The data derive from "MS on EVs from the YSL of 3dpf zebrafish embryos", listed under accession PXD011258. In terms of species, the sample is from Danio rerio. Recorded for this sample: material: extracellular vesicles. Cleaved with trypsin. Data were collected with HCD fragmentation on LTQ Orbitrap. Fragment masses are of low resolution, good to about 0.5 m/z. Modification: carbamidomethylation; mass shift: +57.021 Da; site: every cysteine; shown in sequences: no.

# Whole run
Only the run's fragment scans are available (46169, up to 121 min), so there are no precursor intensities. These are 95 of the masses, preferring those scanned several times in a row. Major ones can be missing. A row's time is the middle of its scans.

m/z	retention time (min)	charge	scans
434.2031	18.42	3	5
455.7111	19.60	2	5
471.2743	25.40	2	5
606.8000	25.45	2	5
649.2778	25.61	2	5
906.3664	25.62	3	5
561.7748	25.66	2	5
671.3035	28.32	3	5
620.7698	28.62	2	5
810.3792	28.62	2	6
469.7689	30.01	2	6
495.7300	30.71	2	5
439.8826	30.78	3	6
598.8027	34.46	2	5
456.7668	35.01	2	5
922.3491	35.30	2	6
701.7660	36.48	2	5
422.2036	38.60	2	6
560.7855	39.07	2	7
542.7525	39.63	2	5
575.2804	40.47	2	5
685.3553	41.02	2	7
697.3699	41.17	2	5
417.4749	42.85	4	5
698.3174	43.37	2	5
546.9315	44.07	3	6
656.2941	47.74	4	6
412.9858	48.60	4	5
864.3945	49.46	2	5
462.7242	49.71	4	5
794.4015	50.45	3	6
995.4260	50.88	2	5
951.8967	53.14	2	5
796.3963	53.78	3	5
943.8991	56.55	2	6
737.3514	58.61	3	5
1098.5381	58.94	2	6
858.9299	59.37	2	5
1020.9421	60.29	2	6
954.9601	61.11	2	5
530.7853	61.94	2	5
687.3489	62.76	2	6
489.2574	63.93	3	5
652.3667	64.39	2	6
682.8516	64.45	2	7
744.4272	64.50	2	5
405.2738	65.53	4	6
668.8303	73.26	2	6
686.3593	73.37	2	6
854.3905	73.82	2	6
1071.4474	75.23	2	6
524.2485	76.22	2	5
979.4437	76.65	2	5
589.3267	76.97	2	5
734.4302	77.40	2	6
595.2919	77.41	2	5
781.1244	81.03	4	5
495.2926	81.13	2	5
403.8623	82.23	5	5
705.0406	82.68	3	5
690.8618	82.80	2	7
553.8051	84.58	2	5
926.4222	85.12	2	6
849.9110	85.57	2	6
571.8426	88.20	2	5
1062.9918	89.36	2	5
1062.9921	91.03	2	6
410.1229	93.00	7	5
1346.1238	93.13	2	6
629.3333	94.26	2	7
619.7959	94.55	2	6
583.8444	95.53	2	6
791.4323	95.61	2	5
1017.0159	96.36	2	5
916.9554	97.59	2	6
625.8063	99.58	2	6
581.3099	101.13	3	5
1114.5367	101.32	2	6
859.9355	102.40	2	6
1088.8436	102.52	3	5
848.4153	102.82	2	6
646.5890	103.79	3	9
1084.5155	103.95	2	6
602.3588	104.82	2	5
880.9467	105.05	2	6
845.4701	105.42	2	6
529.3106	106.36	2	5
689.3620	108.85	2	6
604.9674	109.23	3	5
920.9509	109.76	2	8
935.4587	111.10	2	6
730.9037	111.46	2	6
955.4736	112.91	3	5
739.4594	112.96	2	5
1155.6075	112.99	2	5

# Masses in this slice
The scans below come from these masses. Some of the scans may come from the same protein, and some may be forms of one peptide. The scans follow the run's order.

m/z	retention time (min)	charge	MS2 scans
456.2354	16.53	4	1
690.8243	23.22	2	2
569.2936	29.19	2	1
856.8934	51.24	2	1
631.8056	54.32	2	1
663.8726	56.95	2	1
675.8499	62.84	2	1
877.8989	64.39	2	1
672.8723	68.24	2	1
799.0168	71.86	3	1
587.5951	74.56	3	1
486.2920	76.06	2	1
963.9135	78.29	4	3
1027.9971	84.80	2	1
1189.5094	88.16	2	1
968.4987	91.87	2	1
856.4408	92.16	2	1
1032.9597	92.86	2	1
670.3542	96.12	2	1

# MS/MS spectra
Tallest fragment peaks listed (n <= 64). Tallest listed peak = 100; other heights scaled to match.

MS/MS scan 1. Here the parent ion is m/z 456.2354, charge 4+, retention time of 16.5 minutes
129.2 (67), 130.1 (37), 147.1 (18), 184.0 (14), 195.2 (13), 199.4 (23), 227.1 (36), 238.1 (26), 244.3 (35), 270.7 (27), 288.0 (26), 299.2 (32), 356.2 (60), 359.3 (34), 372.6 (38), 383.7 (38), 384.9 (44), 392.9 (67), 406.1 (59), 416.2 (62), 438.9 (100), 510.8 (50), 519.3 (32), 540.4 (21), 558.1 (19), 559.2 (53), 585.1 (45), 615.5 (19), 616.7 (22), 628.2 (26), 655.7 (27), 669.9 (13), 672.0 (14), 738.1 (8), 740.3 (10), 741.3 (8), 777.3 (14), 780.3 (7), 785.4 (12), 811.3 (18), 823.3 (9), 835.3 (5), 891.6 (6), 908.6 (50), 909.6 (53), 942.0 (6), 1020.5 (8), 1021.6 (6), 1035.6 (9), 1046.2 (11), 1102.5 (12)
Interpreted peaks: y1-H2O 129.2 | y1 147.1 | y2 244.3 | y5²⁺ 270.7 | b3 359.3 | y8²⁺ 406.1 | y10²⁺ 519.3 | y5 540.4 | b5 559.2 | y7 740.3 | b7 785.4 | y8 811.3 | y9-NH3 891.6 | y9 908.6
Peptide matches:
1. TKEEAPEEPAAEKPAPK, 99%
Protein: Ryanodine receptor 3 isoform X3 (ryr3, A0A8M3AWD0)

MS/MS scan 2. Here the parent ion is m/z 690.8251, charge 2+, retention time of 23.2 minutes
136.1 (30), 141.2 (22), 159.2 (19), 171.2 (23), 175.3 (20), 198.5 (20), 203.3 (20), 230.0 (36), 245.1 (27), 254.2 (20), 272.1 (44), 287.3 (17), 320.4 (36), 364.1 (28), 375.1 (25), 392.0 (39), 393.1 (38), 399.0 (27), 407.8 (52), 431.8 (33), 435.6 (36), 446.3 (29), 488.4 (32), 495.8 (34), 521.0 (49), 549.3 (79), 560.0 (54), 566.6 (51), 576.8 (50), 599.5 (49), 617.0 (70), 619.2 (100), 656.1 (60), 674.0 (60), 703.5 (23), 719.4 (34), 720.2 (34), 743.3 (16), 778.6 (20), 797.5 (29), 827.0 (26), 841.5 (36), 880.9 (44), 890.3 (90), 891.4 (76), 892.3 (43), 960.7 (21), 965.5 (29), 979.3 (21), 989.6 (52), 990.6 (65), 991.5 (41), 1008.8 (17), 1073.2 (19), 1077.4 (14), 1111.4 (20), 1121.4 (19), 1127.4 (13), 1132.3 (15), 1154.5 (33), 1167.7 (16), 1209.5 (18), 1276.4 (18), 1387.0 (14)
Interpreted peaks: nothing assigned
Peptide matches: no peptide assigned

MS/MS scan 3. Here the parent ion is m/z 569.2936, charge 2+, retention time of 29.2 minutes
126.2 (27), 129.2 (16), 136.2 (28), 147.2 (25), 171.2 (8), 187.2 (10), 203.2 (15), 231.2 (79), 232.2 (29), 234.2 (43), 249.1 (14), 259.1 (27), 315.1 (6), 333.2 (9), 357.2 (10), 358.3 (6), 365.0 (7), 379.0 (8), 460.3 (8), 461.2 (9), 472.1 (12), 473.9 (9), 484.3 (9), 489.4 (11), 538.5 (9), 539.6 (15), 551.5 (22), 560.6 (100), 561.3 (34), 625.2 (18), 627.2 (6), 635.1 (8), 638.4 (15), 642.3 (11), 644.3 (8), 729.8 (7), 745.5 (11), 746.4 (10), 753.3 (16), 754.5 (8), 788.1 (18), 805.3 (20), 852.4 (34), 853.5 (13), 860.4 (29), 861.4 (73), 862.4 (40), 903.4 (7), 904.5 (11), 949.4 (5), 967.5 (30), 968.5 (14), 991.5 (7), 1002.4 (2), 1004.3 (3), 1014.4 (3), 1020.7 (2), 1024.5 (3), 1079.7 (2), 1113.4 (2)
Interpreted peaks: y1-H2O 129.2 | imm Y 136.2 | y1 147.2 | b1 171.2 | y2 234.2 | y3-H2O 315.1 | y3 333.2 | a3 357.2 | a4 472.1 | y9²⁺ 484.3 | parent-H2O²⁺ 560.6 | b6-NH3 625.2 | y6 638.4 | b6 642.3 | y7 753.3 | y7+i 754.5 | b7 805.3 | y8 852.4 | y8+i 853.5 | b8 904.5 | y9-H2O 949.4 | y9 967.5 | y9+i 968.5 | b9 991.5
Peptide matches:
1. (ac)-KDVDAAYVSK, 85%

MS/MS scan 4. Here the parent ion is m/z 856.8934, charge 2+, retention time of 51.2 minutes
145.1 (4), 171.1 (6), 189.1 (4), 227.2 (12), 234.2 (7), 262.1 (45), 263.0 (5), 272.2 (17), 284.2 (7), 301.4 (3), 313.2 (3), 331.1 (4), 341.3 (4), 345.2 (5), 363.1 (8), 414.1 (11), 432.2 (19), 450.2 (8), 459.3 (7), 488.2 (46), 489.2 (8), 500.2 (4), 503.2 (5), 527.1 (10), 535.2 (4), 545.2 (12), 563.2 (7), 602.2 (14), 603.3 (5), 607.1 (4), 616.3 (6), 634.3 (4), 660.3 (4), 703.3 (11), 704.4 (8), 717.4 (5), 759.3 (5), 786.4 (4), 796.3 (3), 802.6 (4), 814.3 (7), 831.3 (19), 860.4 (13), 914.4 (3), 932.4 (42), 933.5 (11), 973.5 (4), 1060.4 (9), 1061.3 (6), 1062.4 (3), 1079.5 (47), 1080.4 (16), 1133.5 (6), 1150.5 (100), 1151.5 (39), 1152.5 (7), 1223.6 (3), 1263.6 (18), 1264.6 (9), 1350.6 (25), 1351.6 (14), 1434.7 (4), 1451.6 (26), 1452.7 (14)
Interpreted peaks: y2 262.1 | b3-H2O 345.2 | b3 363.1 | b4-H2O 432.2 | b4 450.2 | y4 488.2 | y4+i 489.2 | a5 535.2 | b5-H2O 545.2 | b5 563.2 | y5 602.2 | y5+i 603.3 | b6-H2O 616.3 | b6 634.3 | y6 703.3 | y7-NH3 814.3 | y7 831.3 | y8-H2O 914.4 | y8 932.4 | y8+i 933.5 | y9 1079.5 | y9+i 1080.4 | y10-NH3 1133.5 | y10 1150.5 | y10+i 1151.5 | y11 1263.6 | y11+i 1264.6 | y12 1350.6 | y12+i 1351.6 | y13 or b13 1451.6
Peptide matches:
1. TCTSIAFTQTNPEDK, 99%
Protein: 60S ribosomal protein L7a (rpl7a, Q6PBZ1)

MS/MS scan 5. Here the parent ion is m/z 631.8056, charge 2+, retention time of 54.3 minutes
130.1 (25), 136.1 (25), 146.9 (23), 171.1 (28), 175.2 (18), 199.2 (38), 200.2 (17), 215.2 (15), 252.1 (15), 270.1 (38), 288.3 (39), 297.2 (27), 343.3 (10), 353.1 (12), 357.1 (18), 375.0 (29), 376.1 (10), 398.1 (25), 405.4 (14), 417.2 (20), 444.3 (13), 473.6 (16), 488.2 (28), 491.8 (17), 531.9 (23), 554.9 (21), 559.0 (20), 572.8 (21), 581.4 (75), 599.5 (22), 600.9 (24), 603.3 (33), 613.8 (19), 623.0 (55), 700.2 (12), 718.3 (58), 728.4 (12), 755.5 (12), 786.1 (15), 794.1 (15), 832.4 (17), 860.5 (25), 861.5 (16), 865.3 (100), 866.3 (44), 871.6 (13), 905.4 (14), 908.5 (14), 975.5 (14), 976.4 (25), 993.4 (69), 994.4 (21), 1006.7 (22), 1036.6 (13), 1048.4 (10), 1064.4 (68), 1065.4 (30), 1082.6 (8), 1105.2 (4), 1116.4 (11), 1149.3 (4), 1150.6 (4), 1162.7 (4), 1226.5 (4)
Interpreted peaks: a2 171.1 | y1 175.2 | b2 199.2 | b3-H2O 252.1 | b3 270.1 | y2 288.3 | b4 398.1 | y3 417.2 | parent-H2O²⁺ 623.0 | b7-NH3 728.4 | y7 865.3 | y7+i 866.3 | b9 975.5 | y8-NH3 976.4 | y8 993.4 | y8+i 994.4 | y9 1064.4 | y9+i 1065.4
Peptide matches:
1. (pyro)-QSAQLM(ox)STELR, 98%
Protein: MAM domain-containing 2a (mamdc2a, A0A0R4ITP4)

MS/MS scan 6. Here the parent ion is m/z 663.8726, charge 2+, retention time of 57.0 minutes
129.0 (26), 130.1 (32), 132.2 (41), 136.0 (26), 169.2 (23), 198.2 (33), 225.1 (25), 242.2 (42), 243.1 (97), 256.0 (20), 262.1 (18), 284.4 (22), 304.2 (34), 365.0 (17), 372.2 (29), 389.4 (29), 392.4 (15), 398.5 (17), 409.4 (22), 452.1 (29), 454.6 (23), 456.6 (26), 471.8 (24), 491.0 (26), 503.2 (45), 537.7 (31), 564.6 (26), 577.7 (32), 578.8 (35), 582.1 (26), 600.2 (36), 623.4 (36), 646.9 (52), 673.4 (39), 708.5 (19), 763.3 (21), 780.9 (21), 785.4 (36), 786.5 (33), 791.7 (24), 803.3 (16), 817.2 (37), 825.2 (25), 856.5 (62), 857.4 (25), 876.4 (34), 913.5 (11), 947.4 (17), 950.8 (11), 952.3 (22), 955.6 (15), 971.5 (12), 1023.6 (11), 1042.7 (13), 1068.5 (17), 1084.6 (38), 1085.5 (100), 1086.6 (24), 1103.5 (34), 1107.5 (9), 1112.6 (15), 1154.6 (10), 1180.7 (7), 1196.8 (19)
Interpreted peaks: y1-H2O 129.0 | b2-NH3 225.1 | b2 242.2 | y2 262.1 | y3-H2O 372.2 | y4 503.2 | y6 673.4 | y7 786.5 | y9 971.5 | y10-NH3 1068.5 | y10 1085.5 | y10+i 1086.6 | b11 1180.7
Peptide matches:
1. IQNGQIGILQDK, 99%
Protein: Alpha-mannosidase (man2a1, A0A0R4IVS5)

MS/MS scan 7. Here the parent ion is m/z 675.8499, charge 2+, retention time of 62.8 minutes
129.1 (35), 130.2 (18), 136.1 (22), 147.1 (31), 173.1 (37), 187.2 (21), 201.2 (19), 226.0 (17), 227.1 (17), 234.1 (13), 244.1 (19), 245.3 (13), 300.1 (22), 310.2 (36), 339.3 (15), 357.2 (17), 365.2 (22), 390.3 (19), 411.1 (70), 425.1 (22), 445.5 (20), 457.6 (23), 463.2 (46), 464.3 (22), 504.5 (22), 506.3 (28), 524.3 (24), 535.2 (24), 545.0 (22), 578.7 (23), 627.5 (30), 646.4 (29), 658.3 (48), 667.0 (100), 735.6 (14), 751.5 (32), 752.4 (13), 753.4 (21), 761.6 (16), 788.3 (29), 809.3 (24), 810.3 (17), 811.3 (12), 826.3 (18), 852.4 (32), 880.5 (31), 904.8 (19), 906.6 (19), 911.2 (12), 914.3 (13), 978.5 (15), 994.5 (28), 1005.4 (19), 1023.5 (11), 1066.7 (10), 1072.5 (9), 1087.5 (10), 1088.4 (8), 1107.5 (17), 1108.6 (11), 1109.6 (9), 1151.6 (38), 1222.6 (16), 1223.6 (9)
Interpreted peaks: y1-H2O 129.1 | imm Y 136.1 | y1 147.1 | b2-NH3 227.1 | b2 244.1 | y2 310.2 | b3 357.2 | y3 411.1 | y4-H2O 506.3 | y4 524.3 | parent-H2O²⁺ 667.0 | y6 751.5 | y6+i 752.4 | b7-H2O 809.3 | y7 880.5 | y8 994.5 | b9-H2O 1023.5 | y9 1107.5 | y9+i 1108.6 | y10 1222.6 | y10+i 1223.6
Peptide matches:
1. QDLNENLITYK, 99%
Protein: FRAS1-related extracellular matrix protein 3 precursor (frem3, B6IDE8)

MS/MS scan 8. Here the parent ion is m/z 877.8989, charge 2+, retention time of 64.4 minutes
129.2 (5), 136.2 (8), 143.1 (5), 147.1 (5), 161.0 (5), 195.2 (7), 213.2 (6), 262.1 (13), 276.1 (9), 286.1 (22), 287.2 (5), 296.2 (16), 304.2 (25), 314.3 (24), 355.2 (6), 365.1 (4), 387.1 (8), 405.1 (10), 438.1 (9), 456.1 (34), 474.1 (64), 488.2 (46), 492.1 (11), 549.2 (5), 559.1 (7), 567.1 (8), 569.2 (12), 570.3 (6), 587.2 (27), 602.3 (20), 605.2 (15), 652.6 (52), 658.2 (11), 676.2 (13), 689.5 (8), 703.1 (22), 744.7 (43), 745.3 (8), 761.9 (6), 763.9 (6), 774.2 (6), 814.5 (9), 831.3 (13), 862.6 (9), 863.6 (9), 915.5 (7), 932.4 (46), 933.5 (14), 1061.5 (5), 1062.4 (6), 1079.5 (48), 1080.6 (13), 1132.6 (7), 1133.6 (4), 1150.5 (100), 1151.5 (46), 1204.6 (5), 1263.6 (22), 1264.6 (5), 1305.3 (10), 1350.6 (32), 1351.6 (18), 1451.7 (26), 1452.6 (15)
Compared with scan 4, this peptide measures about 42.01 Da heavier. The peaks in common include scan 4's y5, y6, y7, y8, y9, y10, y11 and y12. Moved by the same mass: that scan's b3 to 405.1, b4 to 492.1, b5 to 605.2, b6 to 676.2.
Interpreted peaks: y1 147.1 | y2 262.1 | a2 276.1 | b2-H2O 286.1 | b2 304.2 | b3-H2O 387.1 | b3 405.1 | b4-H2O 474.1 | y4 488.2 | b4 492.1 | b5-H2O 587.2 | y5 602.3 | b5 605.2 | b6-H2O 658.2 | b6 676.2 | y6 703.1 | y7 831.3 | y8-NH3 915.5 | y8 932.4 | y8+i 933.5 | y9-H2O 1061.5 | y9-NH3 1062.4 | y9 1079.5 | y9+i 1080.6 | y10-H2O 1132.6 | y10 1150.5 | y10+i 1151.5 | y11 1263.6 | y11+i 1264.6 | y12 1350.6 | y12+i 1351.6 | y13 1451.7 | y13+i 1452.6
Peptide matches:
1. (ac)-TCTSIAFTQTNPEDK, 85%
Protein: 60S ribosomal protein L7a (rpl7a, Q6PBZ1)

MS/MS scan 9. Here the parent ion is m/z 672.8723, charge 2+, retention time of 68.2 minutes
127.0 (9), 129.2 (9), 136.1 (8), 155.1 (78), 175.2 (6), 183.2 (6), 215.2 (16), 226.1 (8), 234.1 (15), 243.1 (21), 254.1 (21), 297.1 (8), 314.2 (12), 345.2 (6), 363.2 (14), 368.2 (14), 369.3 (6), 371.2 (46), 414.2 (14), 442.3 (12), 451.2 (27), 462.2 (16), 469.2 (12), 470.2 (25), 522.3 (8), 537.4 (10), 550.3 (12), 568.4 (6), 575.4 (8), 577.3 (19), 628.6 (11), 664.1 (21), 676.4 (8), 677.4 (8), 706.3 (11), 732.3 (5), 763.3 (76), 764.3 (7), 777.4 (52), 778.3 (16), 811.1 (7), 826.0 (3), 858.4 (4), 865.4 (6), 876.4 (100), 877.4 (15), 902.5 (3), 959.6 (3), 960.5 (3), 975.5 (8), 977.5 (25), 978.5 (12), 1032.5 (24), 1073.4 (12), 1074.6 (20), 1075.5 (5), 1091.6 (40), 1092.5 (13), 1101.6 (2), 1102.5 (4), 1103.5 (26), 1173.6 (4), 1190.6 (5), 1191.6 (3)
Interpreted peaks: a2 127.0 | y1-H2O 129.2 | b2 155.1 | a3 226.1 | y2 234.1 | b3 254.1 | y3-H2O 345.2 | y3 363.2 | b4 368.2 | b5-H2O 451.2 | y4 462.2 | b5 469.2 | y10-H2O²⁺ 537.4 | b6-H2O 550.3 | b6 568.4 | y5 575.4 | parent-H2O²⁺ 664.1 | y6 676.4 | y7 777.4 | y7+i 778.3 | y8-H2O 858.4 | b9-H2O 865.4 | y8 876.4 | y8+i 877.4 | y9-H2O 959.6 | y9 977.5 | y9+i 978.5 | y10-NH3 1074.6 | y10-NH3+i 1075.5 | y10 1091.6 | y10+i 1092.5 | y11-NH3 1173.6 | y11 1190.6 | y11+i 1191.6
Peptide matches:
1. (+26)-AGVNTVTTLVESK, 85%
Protein: 60S ribosomal protein L7a (rpl7a, Q6PBZ1)

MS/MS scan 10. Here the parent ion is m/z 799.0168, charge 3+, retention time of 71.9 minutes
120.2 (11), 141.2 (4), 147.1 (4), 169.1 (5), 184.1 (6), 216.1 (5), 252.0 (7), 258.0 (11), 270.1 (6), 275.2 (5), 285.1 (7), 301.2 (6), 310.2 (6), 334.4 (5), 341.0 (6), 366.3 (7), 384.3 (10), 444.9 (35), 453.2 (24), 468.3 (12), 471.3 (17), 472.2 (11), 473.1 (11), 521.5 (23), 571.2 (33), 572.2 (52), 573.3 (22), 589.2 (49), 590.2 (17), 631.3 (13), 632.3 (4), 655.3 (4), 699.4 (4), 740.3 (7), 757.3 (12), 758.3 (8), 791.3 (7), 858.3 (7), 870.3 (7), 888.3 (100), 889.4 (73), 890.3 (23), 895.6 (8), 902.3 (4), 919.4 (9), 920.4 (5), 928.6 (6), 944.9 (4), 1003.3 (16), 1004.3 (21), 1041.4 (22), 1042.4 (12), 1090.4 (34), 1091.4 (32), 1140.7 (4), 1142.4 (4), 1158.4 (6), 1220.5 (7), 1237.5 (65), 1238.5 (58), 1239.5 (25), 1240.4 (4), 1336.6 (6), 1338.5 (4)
Interpreted peaks: imm F 120.2 | y1 147.1 | b2 216.1 | y2 310.2 | y7²⁺ 444.9 | y4 468.3 | b4-NH3 473.1 | b5-H2O or b11-H2O²⁺ 571.2 | b5-NH3 572.2 | b5-NH3+i 573.3 | b5 589.2 | b5+i 590.2 | y5 631.3 | y5+i 632.3 | b7-NH3 740.3 | b7 757.3 | y6 791.3 | b8 858.3 | y7-H2O 870.3 | y7 888.3 | y7+i 889.4 | y8 1003.3 | b10-H2O 1041.4 | b10-H2O+i 1042.4 | y9 1090.4 | b11 1158.4 | y10-NH3 1220.5 | y10 1237.5 | y10+i 1238.5 | y11 1336.6
Peptide matches:
1. QSCNVPATNSVFSDPCYGTYK, 99%
Protein: Uncharacterized protein isoform X1 (si:ch211-226h8.14, A0AC58IF52)

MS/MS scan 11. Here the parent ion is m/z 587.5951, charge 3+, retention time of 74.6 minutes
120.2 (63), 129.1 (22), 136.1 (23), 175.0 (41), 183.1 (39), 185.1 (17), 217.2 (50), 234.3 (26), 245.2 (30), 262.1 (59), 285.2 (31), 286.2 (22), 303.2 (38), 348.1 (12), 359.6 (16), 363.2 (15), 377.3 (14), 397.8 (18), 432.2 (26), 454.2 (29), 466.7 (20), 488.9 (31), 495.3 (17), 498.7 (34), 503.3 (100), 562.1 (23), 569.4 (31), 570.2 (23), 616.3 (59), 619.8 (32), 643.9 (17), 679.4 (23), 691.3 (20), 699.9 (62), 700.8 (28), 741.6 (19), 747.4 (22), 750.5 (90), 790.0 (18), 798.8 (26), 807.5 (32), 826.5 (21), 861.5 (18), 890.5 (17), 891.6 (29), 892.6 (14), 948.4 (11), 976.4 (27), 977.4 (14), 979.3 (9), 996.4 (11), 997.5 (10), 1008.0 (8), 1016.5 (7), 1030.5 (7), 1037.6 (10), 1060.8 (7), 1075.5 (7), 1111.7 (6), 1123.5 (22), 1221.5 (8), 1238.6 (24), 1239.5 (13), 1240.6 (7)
Interpreted peaks: imm F 120.2 | y1 175.0 | b2 262.1 | y2-H2O 285.2 | y2 303.2 | b3 363.2 | y3 432.2 | y8²⁺ 488.9 | b8-H2O²⁺ 498.7 | y4 503.3 | y9²⁺ 562.1 | y5 616.3 | y10²⁺ 619.8 | y11²⁺ 699.9 | y6 747.4 | y12²⁺ 750.5 | y13²⁺ 807.5 | y7 861.5 | y8 976.4 | y8+i 977.4 | y9 1123.5 | y10-NH3 1221.5 | y10 1238.6 | y10+i 1239.5
Peptide matches:
1. FNTCDFDNMLAEKR, 99%
Protein: Large ribosomal subunit protein uL16 (rpl10, Q7ZV96)

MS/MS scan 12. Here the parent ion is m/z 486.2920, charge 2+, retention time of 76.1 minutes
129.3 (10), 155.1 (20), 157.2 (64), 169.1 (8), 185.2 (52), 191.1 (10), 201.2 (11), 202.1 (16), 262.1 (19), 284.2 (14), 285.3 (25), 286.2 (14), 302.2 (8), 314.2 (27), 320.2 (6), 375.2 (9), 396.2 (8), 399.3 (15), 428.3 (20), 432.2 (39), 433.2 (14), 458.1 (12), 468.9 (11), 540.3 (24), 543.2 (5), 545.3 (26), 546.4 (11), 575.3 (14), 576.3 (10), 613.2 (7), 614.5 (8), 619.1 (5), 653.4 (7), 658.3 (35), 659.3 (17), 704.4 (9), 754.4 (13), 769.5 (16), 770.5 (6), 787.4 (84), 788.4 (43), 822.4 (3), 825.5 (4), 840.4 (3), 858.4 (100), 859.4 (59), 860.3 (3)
Interpreted peaks: a2 157.2 | b2 185.2 | y2 262.1 | b3 314.2 | y3 375.2 | y4 432.2 | y4+i 433.2 | b5 540.3 | y5 545.3 | y5+i 546.4 | y6 658.3 | y6+i 659.3 | y7 787.4 | y7+i 788.4 | b8 825.5 | y8-H2O 840.4 | y8 858.4 | y8+i 859.4
Peptide matches:
1. IAELLGLDK, 99%
Protein: Ryanodine receptor 3 isoform X3 (ryr3, A0A8M3AWD0)

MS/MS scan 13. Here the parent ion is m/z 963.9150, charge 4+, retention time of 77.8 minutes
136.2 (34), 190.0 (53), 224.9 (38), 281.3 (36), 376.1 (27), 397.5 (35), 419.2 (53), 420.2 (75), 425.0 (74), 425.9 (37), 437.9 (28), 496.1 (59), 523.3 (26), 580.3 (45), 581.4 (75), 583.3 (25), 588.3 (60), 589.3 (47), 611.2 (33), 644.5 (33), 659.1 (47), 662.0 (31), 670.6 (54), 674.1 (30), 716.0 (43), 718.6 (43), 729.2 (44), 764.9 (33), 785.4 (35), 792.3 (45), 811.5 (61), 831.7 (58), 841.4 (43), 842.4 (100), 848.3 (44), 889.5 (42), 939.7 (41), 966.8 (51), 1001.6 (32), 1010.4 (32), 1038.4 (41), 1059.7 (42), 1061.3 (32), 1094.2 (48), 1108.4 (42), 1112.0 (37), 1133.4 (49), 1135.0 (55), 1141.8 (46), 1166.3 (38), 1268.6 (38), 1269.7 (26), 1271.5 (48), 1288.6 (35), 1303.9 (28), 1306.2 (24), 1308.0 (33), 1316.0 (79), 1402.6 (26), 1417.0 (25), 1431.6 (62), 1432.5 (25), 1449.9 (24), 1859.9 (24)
Interpreted peaks: nothing assigned
Peptide matches: none found

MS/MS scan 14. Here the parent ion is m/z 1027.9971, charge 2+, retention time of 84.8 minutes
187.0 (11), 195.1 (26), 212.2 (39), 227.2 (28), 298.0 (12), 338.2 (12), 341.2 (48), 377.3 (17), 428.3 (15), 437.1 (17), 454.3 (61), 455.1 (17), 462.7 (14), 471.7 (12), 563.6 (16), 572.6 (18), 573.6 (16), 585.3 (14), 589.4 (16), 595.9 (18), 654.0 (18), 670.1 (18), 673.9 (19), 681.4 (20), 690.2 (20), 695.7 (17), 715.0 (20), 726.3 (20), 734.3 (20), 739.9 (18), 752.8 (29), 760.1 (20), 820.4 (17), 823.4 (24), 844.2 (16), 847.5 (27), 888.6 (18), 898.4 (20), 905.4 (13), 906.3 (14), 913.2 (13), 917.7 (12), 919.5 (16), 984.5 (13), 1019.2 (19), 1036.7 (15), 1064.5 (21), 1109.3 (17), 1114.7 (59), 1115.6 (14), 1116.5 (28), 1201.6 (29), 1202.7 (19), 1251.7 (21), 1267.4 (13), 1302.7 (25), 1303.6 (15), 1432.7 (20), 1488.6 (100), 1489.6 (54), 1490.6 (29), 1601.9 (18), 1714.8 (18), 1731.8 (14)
Interpreted peaks: b2-NH3 195.1 | b2 212.2 | b3 341.2 | y3 377.3 | b4-NH3 437.1 | b4 454.3 | b4+i 455.1 | y6 726.3 | parent-H2O²⁺ 1019.2 | y9 1114.7 | y9+i 1115.6 | y10 or b11 1201.6 | y11 1302.7 | y11+i 1303.6 | y13 1488.6 | y13+i 1489.6 | y14 1601.9 | y15 1714.8 | b16-H2O 1731.8
Peptide matches:
1. NPEIIGETSPYQYSVAMR, 99%
Protein: FRAS1-related extracellular matrix protein 3 precursor (frem3, B6IDE8)

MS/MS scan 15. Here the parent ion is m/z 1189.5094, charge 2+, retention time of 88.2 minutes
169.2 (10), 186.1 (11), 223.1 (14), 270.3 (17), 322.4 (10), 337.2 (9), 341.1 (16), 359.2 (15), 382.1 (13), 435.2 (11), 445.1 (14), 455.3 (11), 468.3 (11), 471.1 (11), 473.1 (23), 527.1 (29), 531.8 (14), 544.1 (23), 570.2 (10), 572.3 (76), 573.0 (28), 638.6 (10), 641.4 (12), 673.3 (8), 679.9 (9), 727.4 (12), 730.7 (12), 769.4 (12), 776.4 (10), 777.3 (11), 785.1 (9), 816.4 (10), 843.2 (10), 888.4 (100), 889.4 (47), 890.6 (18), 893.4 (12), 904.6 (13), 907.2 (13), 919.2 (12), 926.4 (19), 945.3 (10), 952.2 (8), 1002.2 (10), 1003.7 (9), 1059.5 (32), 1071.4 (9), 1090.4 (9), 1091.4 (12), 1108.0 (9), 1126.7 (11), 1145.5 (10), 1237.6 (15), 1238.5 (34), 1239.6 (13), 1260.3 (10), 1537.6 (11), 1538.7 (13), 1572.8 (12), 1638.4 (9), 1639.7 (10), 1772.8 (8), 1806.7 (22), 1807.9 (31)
Relative to scan 10, the neutral mass is about 17.02 Da lighter. The peaks in common include that scan's y4, y7, y9 and y10. Shifted by that mass: scan 10's b5 to 572.3.
Interpreted peaks: b3-H2O 341.1 | b3 359.2 | a4 445.1 | y4 468.3 | b4 473.1 | a5 544.1 | b5 572.3 | y13²⁺ 769.4 | y7 888.4 | y7+i 889.4 | y9 1090.4 | y10 1237.6 | y13 1537.6 | y13+i 1538.7 | y16 1806.7
Peptide matches:
1. (pyro)-QSCNVPATNSVFSDPCYGTYK, 99%
Protein: Uncharacterized protein isoform X1 (si:ch211-226h8.14, A0AC58IF52)

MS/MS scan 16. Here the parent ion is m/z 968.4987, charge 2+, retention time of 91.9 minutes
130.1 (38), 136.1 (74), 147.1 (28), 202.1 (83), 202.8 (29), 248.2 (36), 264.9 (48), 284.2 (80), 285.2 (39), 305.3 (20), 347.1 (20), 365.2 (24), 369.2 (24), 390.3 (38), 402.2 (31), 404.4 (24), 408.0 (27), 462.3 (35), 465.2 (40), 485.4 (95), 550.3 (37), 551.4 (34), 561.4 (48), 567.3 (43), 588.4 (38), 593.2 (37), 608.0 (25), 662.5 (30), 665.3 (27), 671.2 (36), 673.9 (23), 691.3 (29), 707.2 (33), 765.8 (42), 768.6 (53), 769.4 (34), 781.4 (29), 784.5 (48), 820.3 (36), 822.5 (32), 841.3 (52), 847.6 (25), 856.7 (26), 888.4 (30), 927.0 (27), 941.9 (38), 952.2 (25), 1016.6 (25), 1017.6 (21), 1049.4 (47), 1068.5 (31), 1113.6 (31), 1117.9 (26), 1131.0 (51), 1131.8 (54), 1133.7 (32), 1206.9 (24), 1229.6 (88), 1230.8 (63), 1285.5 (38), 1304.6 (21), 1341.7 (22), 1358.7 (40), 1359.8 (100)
Interpreted peaks: y1 147.1 | y2 248.2 | b3 408.0 | y4 462.3 | b4 465.2 | y5 561.4 | b6 707.2 | y15²⁺ 822.5 | y8 888.4 | y9 1016.6 | y11 1229.6 | y11+i 1230.8 | y12-NH3 1341.7 | y12 1358.7
Peptide matches:
1. YEDGIEVNQDIVVITTK, 99%
Protein: H/ACA ribonucleoprotein complex subunit DKC1 (dkc1, F1Q749)

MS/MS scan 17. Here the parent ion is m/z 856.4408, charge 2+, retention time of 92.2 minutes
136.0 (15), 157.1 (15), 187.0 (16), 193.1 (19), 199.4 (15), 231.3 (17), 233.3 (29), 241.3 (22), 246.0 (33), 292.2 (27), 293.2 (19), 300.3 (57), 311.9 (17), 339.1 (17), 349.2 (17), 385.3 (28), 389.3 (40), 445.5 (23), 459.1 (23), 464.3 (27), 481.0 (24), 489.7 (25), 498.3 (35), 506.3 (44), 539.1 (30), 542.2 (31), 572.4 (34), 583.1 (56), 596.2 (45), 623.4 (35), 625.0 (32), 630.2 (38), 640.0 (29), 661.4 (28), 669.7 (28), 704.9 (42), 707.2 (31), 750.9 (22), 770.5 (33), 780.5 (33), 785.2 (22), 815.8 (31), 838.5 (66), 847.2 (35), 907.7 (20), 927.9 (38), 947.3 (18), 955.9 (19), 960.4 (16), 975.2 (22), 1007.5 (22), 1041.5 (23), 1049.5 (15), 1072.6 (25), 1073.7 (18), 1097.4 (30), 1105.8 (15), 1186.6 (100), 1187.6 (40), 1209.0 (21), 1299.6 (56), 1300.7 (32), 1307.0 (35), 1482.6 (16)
Interpreted peaks: imm Y 136.0 | b2 187.0 | y2-H2O 292.2 | b3 300.3 | a4 385.3 | a5 498.3 | b6 583.1 | y5 661.4 | y13²⁺ 707.2 | parent-H2O²⁺ 847.2 | y9 1072.6 | y9+i 1073.7 | y11 1186.6 | y11+i 1187.6 | y12 1299.6 | y12+i 1300.7
Peptide matches:
1. GEILIGGPNVTMGYYK, 99%
Protein: Long-chain-fatty-acid--CoA ligase 3b isoform X1 (acsl3b, A0AC58GXG5)

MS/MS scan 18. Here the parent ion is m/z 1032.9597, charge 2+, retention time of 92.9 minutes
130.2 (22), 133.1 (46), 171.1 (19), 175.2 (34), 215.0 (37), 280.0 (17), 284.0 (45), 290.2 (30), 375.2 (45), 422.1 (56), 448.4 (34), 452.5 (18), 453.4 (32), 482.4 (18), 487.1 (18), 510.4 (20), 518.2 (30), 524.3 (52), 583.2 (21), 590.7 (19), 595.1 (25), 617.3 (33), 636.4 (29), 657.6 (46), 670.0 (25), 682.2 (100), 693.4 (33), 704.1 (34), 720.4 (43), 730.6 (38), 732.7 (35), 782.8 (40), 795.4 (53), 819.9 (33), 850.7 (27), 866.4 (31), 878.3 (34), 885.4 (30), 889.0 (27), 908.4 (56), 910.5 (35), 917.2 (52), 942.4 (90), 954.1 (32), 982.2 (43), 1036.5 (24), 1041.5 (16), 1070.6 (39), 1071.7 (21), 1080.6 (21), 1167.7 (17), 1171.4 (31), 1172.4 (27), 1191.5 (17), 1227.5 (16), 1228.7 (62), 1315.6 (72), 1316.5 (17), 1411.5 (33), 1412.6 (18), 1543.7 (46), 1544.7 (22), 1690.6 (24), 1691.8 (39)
Interpreted peaks: y1 175.2 | b2 215.0 | y2 290.2 | b3 375.2 | y3 453.4 | y4 524.3 | y5 595.1 | b5 636.4 | y6 682.2 | y7 795.4 | a8 866.4 | y8 942.4 | y9 1070.6 | y9+i 1071.7 | y10 1171.4 | y10+i 1172.4 | y11 1228.7 | y12 1315.6 | y12+i 1316.5 | y14 1543.7 | y14+i 1544.7 | y15 1690.6
Peptide matches:
1. DVCFNNSGTQFLSAAYDR, 99%
Protein: Pre-mRNA-processing factor 17 (cdc40, Q5I0F8)

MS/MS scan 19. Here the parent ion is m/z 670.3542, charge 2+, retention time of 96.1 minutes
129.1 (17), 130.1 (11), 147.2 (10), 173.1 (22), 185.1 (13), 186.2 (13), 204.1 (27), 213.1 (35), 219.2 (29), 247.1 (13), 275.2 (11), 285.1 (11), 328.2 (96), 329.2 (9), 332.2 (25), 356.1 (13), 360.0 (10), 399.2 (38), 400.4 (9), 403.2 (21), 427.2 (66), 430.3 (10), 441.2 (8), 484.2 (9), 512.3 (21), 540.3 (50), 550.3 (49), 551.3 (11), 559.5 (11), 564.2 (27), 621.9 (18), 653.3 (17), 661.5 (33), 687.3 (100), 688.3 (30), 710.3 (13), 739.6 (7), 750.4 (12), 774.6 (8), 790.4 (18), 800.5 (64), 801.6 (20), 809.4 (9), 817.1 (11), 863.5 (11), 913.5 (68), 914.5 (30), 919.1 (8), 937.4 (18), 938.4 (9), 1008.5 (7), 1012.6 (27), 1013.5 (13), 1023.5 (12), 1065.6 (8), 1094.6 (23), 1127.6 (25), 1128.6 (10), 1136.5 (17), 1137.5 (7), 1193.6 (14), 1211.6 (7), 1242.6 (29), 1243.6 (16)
Interpreted peaks: y1-H2O 129.1 | y1 147.2 | b3 328.2 | b4 441.2 | y4 or b5 540.3 | b6 653.3 | parent-H2O²⁺ 661.5 | y5 687.3 | y5+i 688.3 | y6 or b7 800.5 | b8-H2O 913.5 | b8-H2O+i 914.5 | y8 1012.6 | y8+i 1013.5 | b10 1193.6
Peptide matches:
1. VDLLVLFMM(ox)DK, 50%
2. VDLLVLFM(ox)MDK, 40%
Positional isomers that this scan does not fully resolve.
Protein: DEP domain-containing protein 7 (depdc7, Q1JQ19)

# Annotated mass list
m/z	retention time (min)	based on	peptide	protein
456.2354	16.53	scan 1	TKEEAPEEPAAEKPAPK	ryr3
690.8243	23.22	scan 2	no label	-
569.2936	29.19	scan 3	(ac)-KDVDAAYVSK	-
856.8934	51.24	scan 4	TCTSIAFTQTNPEDK	rpl7a
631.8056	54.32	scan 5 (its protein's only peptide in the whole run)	(pyro)-QSAQLM(ox)STELR	mamdc2a (rests on one peptide)
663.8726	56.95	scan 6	IQNGQIGILQDK	man2a1
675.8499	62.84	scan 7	QDLNENLITYK	frem3
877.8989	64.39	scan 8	(ac)-TCTSIAFTQTNPEDK	rpl7a
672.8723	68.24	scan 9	(+26)-AGVNTVTTLVESK	rpl7a
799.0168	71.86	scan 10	QSCNVPATNSVFSDPCYGTYK	si:ch211-226h8.14
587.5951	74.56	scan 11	FNTCDFDNMLAEKR	rpl10
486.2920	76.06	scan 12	IAELLGLDK	ryr3
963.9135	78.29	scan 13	no label	-
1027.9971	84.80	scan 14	NPEIIGETSPYQYSVAMR	frem3
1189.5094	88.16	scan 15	(pyro)-QSCNVPATNSVFSDPCYGTYK	si:ch211-226h8.14
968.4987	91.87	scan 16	YEDGIEVNQDIVVITTK	dkc1
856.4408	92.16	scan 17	GEILIGGPNVTMGYYK	acsl3b
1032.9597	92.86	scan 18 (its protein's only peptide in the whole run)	DVCFNNSGTQFLSAAYDR	cdc40 (rests on one peptide)
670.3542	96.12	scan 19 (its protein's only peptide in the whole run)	VDLLVLFMM(ox)DK (site uncertain)	depdc7 (rests on one peptide)

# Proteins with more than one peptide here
- Scans 1 and 12: 2 peptides of Ryanodine receptor 3 isoform X3 (ryr3, A0A8M3AWD0). These scans cover residues 4345-4361 and 4558-4566 of its 4857 residues.
- Scans 4, 8 and 9: 2 peptides of 60S ribosomal protein L7a (rpl7a, Q6PBZ1). These scans cover residues 138-150 and 198-212 of its 266 residues.
- Scans 7 and 14: 2 peptides of FRAS1-related extracellular matrix protein 3 precursor (frem3, B6IDE8). These scans cover residues 1547-1557 and 2554-2571 of its 3127 residues.